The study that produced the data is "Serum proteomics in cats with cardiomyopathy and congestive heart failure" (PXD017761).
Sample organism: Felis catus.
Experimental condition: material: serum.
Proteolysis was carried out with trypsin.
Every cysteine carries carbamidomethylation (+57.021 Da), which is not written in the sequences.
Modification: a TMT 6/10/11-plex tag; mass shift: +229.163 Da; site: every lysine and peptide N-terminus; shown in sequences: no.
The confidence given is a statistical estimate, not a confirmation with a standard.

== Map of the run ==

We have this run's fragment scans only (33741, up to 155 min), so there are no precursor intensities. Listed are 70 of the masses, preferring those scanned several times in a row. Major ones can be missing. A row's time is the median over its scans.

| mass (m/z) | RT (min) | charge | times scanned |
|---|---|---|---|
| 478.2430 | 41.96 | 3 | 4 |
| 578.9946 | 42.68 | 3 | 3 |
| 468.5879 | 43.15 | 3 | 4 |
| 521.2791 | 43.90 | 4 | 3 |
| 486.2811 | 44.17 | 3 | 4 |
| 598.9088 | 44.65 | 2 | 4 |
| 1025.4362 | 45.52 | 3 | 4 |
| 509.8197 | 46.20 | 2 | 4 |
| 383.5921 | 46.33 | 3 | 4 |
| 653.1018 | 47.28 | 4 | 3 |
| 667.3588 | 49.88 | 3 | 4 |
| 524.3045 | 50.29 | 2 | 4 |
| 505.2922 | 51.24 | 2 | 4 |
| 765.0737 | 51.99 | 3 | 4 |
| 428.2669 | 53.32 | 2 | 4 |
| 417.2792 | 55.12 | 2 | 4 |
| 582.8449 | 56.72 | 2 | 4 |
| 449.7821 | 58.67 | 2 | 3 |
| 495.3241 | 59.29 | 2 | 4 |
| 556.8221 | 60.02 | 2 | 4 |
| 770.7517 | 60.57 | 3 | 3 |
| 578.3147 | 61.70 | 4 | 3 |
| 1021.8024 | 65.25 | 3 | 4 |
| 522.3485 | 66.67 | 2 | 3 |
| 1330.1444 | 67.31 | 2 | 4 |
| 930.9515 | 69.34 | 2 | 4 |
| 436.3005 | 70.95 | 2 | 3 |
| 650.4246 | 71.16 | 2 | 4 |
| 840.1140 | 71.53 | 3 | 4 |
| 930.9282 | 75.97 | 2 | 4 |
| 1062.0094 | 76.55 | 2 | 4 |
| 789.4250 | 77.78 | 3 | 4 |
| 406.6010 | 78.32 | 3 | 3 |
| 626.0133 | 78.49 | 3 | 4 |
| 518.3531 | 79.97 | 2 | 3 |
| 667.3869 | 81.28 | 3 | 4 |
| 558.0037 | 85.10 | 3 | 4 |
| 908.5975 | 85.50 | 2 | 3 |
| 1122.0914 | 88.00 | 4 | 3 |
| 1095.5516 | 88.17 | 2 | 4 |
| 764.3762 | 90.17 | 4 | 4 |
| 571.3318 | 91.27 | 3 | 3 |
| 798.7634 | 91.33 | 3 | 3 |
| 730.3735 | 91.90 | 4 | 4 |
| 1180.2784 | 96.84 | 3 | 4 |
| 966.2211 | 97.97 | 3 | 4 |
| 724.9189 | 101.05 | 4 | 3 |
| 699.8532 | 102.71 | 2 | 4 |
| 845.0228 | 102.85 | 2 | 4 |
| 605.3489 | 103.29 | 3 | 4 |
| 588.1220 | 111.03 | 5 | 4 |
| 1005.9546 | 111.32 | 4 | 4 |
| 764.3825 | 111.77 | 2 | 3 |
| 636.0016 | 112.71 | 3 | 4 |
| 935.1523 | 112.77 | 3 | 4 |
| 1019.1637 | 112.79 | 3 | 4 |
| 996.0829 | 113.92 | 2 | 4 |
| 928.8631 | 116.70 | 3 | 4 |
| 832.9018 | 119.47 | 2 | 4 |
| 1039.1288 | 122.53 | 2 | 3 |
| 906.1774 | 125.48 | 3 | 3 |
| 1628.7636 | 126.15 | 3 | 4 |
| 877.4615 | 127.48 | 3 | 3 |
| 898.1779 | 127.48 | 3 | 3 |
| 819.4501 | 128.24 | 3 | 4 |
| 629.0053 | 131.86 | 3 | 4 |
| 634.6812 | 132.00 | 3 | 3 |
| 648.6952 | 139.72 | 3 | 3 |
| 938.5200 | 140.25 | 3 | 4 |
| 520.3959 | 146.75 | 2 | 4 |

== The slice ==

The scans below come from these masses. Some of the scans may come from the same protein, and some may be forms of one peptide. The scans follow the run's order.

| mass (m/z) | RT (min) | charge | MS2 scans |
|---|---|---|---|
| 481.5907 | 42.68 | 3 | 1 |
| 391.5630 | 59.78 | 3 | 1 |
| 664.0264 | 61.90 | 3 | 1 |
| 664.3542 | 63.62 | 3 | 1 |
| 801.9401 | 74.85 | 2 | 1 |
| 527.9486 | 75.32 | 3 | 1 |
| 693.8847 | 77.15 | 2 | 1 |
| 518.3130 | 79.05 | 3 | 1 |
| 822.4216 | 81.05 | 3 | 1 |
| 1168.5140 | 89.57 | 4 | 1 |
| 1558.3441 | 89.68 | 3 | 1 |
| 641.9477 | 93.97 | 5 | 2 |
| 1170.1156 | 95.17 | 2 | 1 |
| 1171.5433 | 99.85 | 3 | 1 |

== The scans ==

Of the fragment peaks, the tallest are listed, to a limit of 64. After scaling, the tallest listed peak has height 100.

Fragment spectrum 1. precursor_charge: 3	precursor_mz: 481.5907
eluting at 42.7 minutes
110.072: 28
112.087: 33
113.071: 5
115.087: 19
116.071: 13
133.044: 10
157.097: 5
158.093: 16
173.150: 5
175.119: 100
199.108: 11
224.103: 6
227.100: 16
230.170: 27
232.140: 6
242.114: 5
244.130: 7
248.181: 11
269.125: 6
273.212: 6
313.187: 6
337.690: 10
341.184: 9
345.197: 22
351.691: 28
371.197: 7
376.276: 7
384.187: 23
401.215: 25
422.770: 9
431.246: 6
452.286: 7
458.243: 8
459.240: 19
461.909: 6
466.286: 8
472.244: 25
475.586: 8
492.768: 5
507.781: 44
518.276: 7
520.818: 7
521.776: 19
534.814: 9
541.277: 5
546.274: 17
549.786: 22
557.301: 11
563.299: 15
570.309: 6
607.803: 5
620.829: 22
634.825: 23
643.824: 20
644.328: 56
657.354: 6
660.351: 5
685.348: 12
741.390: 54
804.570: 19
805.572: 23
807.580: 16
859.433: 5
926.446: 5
Annotated peaks: 175.119 y1 | 401.215 y3 | 557.301 y5 | 741.390 y7 | 371.197 y7²⁺ | 492.768 y9²⁺ | 549.786 y10²⁺ | 345.197 b1 | 459.240 b2 | 546.274 b3 | 351.691 b4²⁺ | 472.244 b7²⁺ | 521.776 b8²⁺ | 570.309 b9²⁺ | 634.825 b10²⁺ | 158.093 y1-NH3 | 384.187 y3-NH3 | 541.277 y10-NH3²⁺ | 685.348 b4-NH3 | 926.446 b7-NH3 | 431.246 a2 | 518.276 a3 | 475.586 p-H2O³⁺ | 157.097 internal-GV | 224.103 internal-PSG-H2O | 242.114 internal-PSG | 244.130 internal-SGV | 341.184 internal-PSGV | 112.087 imm(R-NH3) | 230.170 intact tag
Peptide candidates:
1. DNSRPSGVPER (99%)

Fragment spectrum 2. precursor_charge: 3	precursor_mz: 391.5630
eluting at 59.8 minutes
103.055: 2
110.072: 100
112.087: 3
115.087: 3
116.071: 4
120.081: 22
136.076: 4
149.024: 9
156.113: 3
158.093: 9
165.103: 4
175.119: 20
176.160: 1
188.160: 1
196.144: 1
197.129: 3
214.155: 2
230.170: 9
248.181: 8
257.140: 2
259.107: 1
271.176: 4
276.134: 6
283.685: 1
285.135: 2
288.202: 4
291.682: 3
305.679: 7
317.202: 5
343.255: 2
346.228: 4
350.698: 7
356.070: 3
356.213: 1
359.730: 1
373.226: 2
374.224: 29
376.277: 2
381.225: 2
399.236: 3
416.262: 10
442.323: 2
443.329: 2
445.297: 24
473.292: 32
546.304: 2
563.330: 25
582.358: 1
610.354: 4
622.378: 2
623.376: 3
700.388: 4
Annotated peaks: 175.119 y1 | 288.202 y2 | 416.262 y3 | 563.330 y4 | 700.388 y5 | 350.698 y5²⁺ | 317.202 b1 | 374.224 b2 | 473.292 b3 | 610.354 b4 | 305.679 b4²⁺ | 158.093 y1-NH3 | 271.176 y2-NH3 | 399.236 y3-NH3 | 546.304 y4-NH3 | 356.213 b2-H2O | 346.228 a2 | 445.297 a3 | 582.358 a4 | 257.140 internal-HF-CO | 276.134 internal-FQ | 285.135 internal-HF | 110.072 imm(H) | 112.087 imm(R-NH3) | 120.081 imm(F) | 230.170 intact tag
Peptide candidates:
1. SGVHFQLR (99%)

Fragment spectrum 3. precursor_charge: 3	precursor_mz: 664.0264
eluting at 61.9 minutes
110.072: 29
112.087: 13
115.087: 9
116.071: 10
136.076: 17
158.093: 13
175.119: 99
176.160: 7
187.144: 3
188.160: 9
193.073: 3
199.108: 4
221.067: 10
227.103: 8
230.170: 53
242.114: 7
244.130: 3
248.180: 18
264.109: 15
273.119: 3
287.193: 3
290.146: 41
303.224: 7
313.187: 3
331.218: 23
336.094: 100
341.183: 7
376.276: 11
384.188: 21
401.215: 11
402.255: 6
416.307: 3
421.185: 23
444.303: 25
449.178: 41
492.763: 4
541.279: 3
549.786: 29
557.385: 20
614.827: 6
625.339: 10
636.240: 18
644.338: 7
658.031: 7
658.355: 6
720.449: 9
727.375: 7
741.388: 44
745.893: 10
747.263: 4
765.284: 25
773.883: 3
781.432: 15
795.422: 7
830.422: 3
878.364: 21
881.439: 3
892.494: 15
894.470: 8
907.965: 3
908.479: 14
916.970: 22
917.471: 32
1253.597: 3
Against scan 1, the neutral mass is about 547.31 Da heavier. Shared peaks include that scan's y1, y3, y7, y9²⁺ and y10²⁺. Shifted by that mass, divided by the ion's charge: that scan's b1 to 892.494 (b6 here), b4²⁺ to 625.339 (b9²⁺ here), b7²⁺ to 745.893 (b12²⁺ here), b8²⁺ to 795.422 (b13²⁺ here), b10²⁺ to 908.479 (b15²⁺ here).
Annotated peaks: 175.119 y1 | 401.215 y3 | 644.338 y6 | 741.388 y7 | 492.763 y9²⁺ | 549.786 y10²⁺ | 773.883 y14²⁺ | 830.422 y15²⁺ | 331.218 b1 | 444.303 b2 | 557.385 b3 | 720.449 b4 | 892.494 b6 | 625.339 b9²⁺ | 745.893 b12²⁺ | 795.422 b13²⁺ | 908.479 b15²⁺ | 158.093 y1-NH3 | 384.188 y3-NH3 | 541.279 y10-NH3²⁺ | 1253.597 y12-NH3 | 303.224 a1 | 416.307 a2 | 658.355 p-NH3³⁺ | 199.108 internal-PE-CO | 227.103 internal-PE | 242.114 internal-PSG | 244.130 internal-SGV | 341.183 internal-PSGV | 112.087 imm(R-NH3) | 136.076 imm(Y) | 230.170 intact tag
Peptide candidates:
1. TIIYGDNSRPSGVPER (99%)

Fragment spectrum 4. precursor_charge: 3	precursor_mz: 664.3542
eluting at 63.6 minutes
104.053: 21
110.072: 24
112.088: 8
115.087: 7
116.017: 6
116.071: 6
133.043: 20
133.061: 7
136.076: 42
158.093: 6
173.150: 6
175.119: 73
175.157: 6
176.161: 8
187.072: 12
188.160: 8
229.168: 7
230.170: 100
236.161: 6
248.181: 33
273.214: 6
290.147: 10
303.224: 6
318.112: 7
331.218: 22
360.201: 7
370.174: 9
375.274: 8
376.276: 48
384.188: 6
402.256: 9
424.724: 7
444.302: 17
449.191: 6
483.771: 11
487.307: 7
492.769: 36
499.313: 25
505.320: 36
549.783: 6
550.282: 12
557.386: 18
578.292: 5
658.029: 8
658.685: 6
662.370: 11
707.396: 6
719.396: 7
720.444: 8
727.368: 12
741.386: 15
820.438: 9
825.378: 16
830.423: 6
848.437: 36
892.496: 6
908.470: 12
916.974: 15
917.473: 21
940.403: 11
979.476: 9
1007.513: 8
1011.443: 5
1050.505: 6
Against scan 3, this peptide measures about 0.98 Da heavier. The peaks in common include scan 3's b1, b2, b3, b4, b6, y1, y7 and y9²⁺. Moved by the same mass, divided by the ion's charge: scan 3's y10²⁺ to 550.282.
Annotated peaks: 175.119 y1 | 741.386 y7 | 492.769 y9²⁺ | 550.282 y10²⁺ | 331.218 b1 | 444.302 b2 | 557.386 b3 | 720.444 b4 | 892.496 b6 | 1007.513 b7 | 158.093 y1-NH3 | 384.188 y3-NH3 | 303.224 a1 | 658.685 p-NH3³⁺ | 112.088 imm(R-NH3) | 136.076 imm(Y) | 230.170 intact tag
Peptide candidates:
1. TIIYGDN(+0.98)SRPSGVPER (98%)

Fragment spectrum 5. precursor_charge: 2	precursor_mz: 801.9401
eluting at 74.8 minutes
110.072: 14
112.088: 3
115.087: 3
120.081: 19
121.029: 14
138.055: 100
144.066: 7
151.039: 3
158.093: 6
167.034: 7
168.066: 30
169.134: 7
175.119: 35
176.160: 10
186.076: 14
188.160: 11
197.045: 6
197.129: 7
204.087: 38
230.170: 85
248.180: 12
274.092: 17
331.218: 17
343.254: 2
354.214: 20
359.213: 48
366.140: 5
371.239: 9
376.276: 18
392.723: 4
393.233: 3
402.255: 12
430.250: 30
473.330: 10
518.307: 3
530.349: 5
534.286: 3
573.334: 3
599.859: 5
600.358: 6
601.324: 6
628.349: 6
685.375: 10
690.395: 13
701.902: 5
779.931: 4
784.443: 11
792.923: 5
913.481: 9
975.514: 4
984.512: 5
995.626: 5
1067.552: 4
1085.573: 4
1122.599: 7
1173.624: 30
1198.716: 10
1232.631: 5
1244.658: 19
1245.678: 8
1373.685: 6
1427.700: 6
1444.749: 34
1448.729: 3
Annotated peaks: 175.119 y1 | 371.239 y3 | 518.307 y4 | 690.395 y6 | 975.514 y9 | 1173.624 y11 | 1244.658 y12 | 359.213 b1 | 430.250 b2 | 628.349 b4 | 685.375 b5 | 784.443 b6 | 913.481 b7 | 984.512 b8 | 1085.573 b9 | 1232.631 b10 | 158.093 y1-NH3 | 354.214 y3-NH3 | 1067.552 b9-H2O | 331.218 a1 | 402.255 a2 | 600.358 a4 | 792.923 p-H2O²⁺ | 112.088 imm(R-NH3) | 120.081 imm(F) | 230.170 intact tag
Peptide candidates:
1. EAPTGVEATFPVR (99%)

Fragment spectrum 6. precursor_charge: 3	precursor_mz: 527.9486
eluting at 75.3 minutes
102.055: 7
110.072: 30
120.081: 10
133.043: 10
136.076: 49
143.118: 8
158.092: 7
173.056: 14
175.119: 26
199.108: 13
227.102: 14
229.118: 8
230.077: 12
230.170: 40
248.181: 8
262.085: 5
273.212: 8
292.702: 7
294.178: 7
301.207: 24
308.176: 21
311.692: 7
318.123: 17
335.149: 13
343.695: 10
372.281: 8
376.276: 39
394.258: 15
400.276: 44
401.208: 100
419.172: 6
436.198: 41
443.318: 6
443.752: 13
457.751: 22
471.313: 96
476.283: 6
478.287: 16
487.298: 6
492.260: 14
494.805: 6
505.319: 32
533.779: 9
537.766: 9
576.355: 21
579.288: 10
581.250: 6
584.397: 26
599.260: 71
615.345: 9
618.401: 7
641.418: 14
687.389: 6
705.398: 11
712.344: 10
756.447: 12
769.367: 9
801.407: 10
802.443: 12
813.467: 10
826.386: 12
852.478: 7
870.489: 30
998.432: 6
Annotated peaks: 175.119 y1 | 335.149 y2 | 436.198 y3 | 599.260 y4 | 712.344 y5 | 769.367 y6 | 826.386 y7 | 998.432 y9 | 301.207 b1 | 400.276 b2 | 471.313 b3 | 584.397 b4 | 641.418 b5 | 756.447 b6 | 813.467 b7 | 870.489 b8 | 158.092 y1-NH3 | 318.123 y2-NH3 | 419.172 y3-NH3 | 581.250 y4-H2O | 852.478 b8-H2O | 273.212 a1 | 372.281 a2 | 443.318 a3 | 173.056 internal-GD | 230.077 internal-GDG | 262.085 internal-TC | 133.043 imm(C(cam)) | 136.076 imm(Y) | 230.170 intact tag
Peptide candidates:
1. AVALGDGGLYTCR (99%)

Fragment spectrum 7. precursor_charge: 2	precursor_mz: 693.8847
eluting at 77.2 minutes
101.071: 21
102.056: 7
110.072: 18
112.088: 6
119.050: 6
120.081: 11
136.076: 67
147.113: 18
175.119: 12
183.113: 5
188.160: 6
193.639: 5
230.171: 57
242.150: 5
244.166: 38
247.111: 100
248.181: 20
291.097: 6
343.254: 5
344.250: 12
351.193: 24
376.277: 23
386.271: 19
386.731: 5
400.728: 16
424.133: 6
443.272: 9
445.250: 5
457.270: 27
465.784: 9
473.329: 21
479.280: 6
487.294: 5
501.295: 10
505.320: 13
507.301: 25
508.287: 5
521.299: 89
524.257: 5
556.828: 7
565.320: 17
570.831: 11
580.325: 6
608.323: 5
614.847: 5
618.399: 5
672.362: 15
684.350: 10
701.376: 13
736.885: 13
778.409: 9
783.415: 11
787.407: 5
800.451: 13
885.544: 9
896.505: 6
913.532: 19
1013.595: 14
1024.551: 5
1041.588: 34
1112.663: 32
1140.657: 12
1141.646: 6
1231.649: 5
Annotated peaks: 247.111 y2 | 386.271 b1 | 701.376 b4 | 800.451 b5 | 400.728 b5²⁺ | 913.532 b6 | 457.270 b6²⁺ | 1041.588 b7 | 521.299 b7²⁺ | 1140.657 b8 | 570.831 b8²⁺ | 684.350 b4-NH3 | 783.415 b5-NH3 | 896.505 b6-NH3 | 1013.595 a7 | 1112.663 a8 | 101.071 imm(Q) | 102.056 imm(E) | 112.088 imm(R-NH3) | 230.171 intact tag
Peptide candidates:
1. RGEEVLQVPM (99%)

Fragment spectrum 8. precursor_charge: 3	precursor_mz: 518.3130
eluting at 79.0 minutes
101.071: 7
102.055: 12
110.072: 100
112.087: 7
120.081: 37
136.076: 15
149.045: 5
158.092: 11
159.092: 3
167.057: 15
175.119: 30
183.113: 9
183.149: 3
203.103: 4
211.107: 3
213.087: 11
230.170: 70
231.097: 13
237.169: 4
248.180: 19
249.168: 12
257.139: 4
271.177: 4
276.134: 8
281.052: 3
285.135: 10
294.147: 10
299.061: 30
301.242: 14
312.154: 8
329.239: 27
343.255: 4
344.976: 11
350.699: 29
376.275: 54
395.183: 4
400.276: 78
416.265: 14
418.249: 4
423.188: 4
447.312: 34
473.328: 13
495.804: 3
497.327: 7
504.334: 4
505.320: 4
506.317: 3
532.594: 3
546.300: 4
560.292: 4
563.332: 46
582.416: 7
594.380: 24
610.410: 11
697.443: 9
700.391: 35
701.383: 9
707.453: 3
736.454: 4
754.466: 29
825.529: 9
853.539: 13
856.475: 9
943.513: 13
Relative to scan 2, this peptide measures about 380.25 Da heavier. The peaks in common include that scan's y1, y3, y4, y5 and y5²⁺. Moved by the same mass, divided by the ion's charge: scan 2's b1 to 697.443 (b5 here), b2 to 754.466 (b6 here), b3 to 853.539 (b7 here), b4²⁺ to 495.804 (b8²⁺ here).
Annotated peaks: 175.119 y1 | 416.265 y3 | 563.332 y4 | 700.391 y5 | 350.699 y5²⁺ | 856.475 y7 | 943.513 y8 | 329.239 b1 | 400.276 b2 | 497.327 b3 | 610.410 b4 | 697.443 b5 | 754.466 b6 | 853.539 b7 | 495.804 b8²⁺ | 158.092 y1-NH3 | 271.177 y2-NH3 | 546.300 y4-NH3 | 736.454 b6-H2O | 301.242 a1 | 582.416 a4 | 257.139 internal-HF-CO | 276.134 internal-FQ | 285.135 internal-HF | 101.071 imm(Q) | 110.072 imm(H) | 112.087 imm(R-NH3) | 120.081 imm(F) | 230.170 intact tag
Peptide candidates:
1. VAPLSGVHFQLR (99%)

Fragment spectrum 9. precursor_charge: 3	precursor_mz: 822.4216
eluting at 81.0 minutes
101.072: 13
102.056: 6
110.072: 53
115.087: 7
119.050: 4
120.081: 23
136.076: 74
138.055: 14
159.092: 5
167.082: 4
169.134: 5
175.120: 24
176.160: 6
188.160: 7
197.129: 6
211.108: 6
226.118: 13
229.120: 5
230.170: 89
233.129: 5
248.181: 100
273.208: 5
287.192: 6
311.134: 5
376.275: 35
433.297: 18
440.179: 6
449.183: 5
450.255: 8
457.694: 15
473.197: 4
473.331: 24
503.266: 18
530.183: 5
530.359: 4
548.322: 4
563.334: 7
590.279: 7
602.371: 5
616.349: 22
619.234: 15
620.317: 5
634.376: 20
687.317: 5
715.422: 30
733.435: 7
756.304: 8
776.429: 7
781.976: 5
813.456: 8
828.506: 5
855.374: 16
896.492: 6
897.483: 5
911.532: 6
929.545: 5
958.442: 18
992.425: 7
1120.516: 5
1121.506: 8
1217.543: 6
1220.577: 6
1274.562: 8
Annotated peaks: 175.120 y1 | 756.304 y6 | 855.374 y7 | 992.425 y8 | 1217.543 y10 | 1274.562 y11 | 687.317 y12²⁺ | 503.266 b3 | 616.349 b4 | 715.422 b5 | 828.506 b6 | 929.545 b7 | 911.532 b7-H2O | 101.072 imm(Q) | 110.072 imm(H) | 136.076 imm(Y) | 230.170 intact tag
Peptide candidates:
1. SADLVLTYVGPQHVGNYSCR (99%)

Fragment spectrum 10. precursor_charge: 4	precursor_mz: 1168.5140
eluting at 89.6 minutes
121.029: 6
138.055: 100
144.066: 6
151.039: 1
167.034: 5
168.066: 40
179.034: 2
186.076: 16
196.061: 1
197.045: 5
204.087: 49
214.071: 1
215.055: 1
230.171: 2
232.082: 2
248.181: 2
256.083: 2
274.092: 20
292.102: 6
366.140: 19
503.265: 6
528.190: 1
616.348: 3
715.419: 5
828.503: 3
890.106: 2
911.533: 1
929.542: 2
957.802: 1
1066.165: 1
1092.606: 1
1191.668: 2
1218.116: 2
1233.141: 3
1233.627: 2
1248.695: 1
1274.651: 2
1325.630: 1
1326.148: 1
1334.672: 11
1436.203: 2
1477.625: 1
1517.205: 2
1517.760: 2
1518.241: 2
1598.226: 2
Annotated peaks: 503.265 b3 | 616.348 b4 | 715.419 b5 | 828.503 b6 | 929.542 b7 | 1092.606 b8 | 1191.668 b9 | 1248.695 b10 | 911.533 b7-H2O | 138.055 ox HexNAc fragment | 144.066 ox HexNAc fragment | 168.066 ox HexNAc-2H2O | 186.076 ox HexNAc-H2O | 204.087 ox HexNAc | 274.092 ox NeuAc-H2O | 292.102 ox NeuAc | 366.140 ox HexHexNAc | 528.190 ox Hex2HexNAc | 890.106 Y1³⁺ | 957.802 Y2³⁺ | 1233.141 Y0²⁺ | 1334.672 Y1²⁺ | 1436.203 Y2²⁺ | 1517.205 Y3²⁺ | 1598.226 Y4²⁺ | 230.171 intact tag
Peptide candidates:
1. SADLVLTYVGPQHVGN(+2204.77)YSCR as its M+1 isotope (90%)

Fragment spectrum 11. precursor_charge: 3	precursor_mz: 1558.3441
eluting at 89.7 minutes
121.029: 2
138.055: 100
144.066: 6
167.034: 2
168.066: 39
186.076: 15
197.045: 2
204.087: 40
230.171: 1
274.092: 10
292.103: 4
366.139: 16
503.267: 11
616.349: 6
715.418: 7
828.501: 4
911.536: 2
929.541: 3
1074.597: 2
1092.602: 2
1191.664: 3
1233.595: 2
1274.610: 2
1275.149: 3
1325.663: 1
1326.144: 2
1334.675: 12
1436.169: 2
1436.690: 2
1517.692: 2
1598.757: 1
Annotated peaks: none made
Peptide candidates: no reliable match

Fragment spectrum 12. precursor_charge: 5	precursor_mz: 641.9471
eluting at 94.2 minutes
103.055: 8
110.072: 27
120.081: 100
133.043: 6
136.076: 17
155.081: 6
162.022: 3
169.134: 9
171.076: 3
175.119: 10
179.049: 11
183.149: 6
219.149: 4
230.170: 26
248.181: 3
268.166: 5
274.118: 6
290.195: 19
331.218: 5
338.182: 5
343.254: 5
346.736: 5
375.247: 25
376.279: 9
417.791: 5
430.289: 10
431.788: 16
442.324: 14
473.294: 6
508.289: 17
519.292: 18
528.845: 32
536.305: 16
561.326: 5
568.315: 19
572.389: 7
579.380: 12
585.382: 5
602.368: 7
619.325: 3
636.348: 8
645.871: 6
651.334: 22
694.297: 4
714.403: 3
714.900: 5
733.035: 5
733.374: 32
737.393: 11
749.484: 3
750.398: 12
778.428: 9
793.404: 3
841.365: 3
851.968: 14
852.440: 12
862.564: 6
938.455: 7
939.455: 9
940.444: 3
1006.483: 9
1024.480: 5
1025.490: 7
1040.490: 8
Annotated peaks: 175.119 y1 | 338.182 y2 | 508.289 y4 | 636.348 y5 | 737.393 y6 | 939.455 y8 | 1040.490 y9 | 343.254 b1 | 442.324 b2 | 579.380 b3 | 290.195 b3²⁺ | 346.736 b4²⁺ | 749.484 b5 | 375.247 b5²⁺ | 862.564 b6 | 431.788 b6²⁺ | 645.871 b10²⁺ | 714.403 b11²⁺ | 778.428 b12²⁺ | 519.292 b12³⁺ | 851.968 b13²⁺ | 568.315 b13³⁺ | 619.325 y5-NH3 | 155.081 internal-GP | 268.166 internal-GLP | 694.297 internal-PAMEHQ | 110.072 imm(H) | 120.081 imm(F) | 136.076 imm(Y) | 230.170 intact tag | 714.900 b11²⁺ M+1
Peptide candidates:
1. LVHLGLPAMEHQFPLGPVTSDTQGLYR (99%)

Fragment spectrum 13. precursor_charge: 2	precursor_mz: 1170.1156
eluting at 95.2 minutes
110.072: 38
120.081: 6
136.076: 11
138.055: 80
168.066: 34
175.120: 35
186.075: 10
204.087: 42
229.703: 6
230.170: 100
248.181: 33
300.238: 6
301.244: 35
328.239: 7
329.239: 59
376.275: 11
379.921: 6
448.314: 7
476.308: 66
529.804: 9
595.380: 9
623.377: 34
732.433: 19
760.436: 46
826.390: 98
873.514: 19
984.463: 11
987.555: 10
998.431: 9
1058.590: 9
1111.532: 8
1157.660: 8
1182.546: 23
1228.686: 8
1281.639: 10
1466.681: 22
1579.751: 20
Compared with scan 6, this peptide measures about 757.39 Da heavier. Recurring here: that scan's y1, y7 and y9. Moved by the same mass: that scan's b1 to 1058.590 (b7 here), b2 to 1157.660 (b8 here), b3 to 1228.686 (b9 here).
Annotated peaks: 175.120 y1 | 826.390 y7 | 998.431 y9 | 1111.532 y10 | 1182.546 y11 | 1281.639 y12 | 1466.681 y14 | 329.239 b1 | 476.308 b2 | 623.377 b3 | 760.436 b4 | 873.514 b5 | 987.555 b6 | 1058.590 b7 | 1157.660 b8 | 1228.686 b9 | 301.244 a1 | 448.314 a2 | 595.380 a3 | 732.433 a4 | 110.072 imm(H) | 120.081 imm(F) | 136.076 imm(Y) | 230.170 intact tag
Peptide candidates:
1. VFFHLNAVALGDGGLYTCR (99%)

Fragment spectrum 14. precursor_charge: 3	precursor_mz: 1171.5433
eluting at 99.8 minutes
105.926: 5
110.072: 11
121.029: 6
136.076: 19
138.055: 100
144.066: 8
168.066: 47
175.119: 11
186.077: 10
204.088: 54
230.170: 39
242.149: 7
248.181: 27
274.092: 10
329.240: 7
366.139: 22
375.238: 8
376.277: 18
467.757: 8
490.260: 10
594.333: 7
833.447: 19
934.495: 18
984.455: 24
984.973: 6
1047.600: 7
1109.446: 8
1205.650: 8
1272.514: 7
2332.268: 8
Annotated peaks: 175.119 y1 | 375.238 y3 | 490.260 y4 | 1109.446 y9 | 1272.514 y10 | 833.447 b7 | 934.495 b8 | 1047.600 b9 | 1205.650 b11 | 136.076 imm(Y) | 230.170 intact tag
Peptide candidates:
1. SGSTGTLTITGLQAEDEADYYCSAWDDSLR as its M+1 isotope (90%)

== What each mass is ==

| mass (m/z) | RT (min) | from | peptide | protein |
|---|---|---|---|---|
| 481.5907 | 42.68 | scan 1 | DNSRPSGVPER | Ig-like domain-containing protein (A0ABI7ZXF1) |
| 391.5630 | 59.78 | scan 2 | SGVHFQLR | A1BG |
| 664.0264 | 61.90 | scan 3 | TIIYGDNSRPSGVPER | Ig-like domain-containing protein (A0ABI7ZXF1) |
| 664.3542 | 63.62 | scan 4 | TIIYGDN(+0.98)SRPSGVPER | Ig-like domain-containing protein (A0ABI7ZXF1) |
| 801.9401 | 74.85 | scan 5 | EAPTGVEATFPVR | A1BG |
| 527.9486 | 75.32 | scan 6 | AVALGDGGLYTCR | A1BG |
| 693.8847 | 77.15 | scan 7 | RGEEVLQVPM | A1BG |
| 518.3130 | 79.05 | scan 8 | VAPLSGVHFQLR | A1BG |
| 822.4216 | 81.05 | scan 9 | SADLVLTYVGPQHVGNYSCR | A1BG |
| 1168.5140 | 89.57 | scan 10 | SADLVLTYVGPQHVGN(+2204.77)YSCR as its M+1 isotope | A1BG |
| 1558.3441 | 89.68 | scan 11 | unlabelled | - |
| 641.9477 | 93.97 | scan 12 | LVHLGLPAMEHQFPLGPVTSDTQGLYR | A1BG |
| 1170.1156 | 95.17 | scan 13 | VFFHLNAVALGDGGLYTCR | A1BG |
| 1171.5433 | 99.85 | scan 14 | SGSTGTLTITGLQAEDEADYYCSAWDDSLR as its M+1 isotope | Ig-like domain-containing protein (A0ABI7ZXF1) |

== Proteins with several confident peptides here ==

- Scans 1, 3, 4 and 14: 3 peptides of Ig-like domain-containing protein (A0ABI7ZXF1). These scans cover residues 111-126 and 132-161 of its 202 residues.
- Scans 2, 5, 6, 7, 8, 9, 10, 12 and 13: 8 peptides of Ig-like domain-containing protein (A1BG, A0ABI8APP3). These scans cover residues 69-95, 166-178, 237-258, 266-284 and 460-479 of its 503 residues.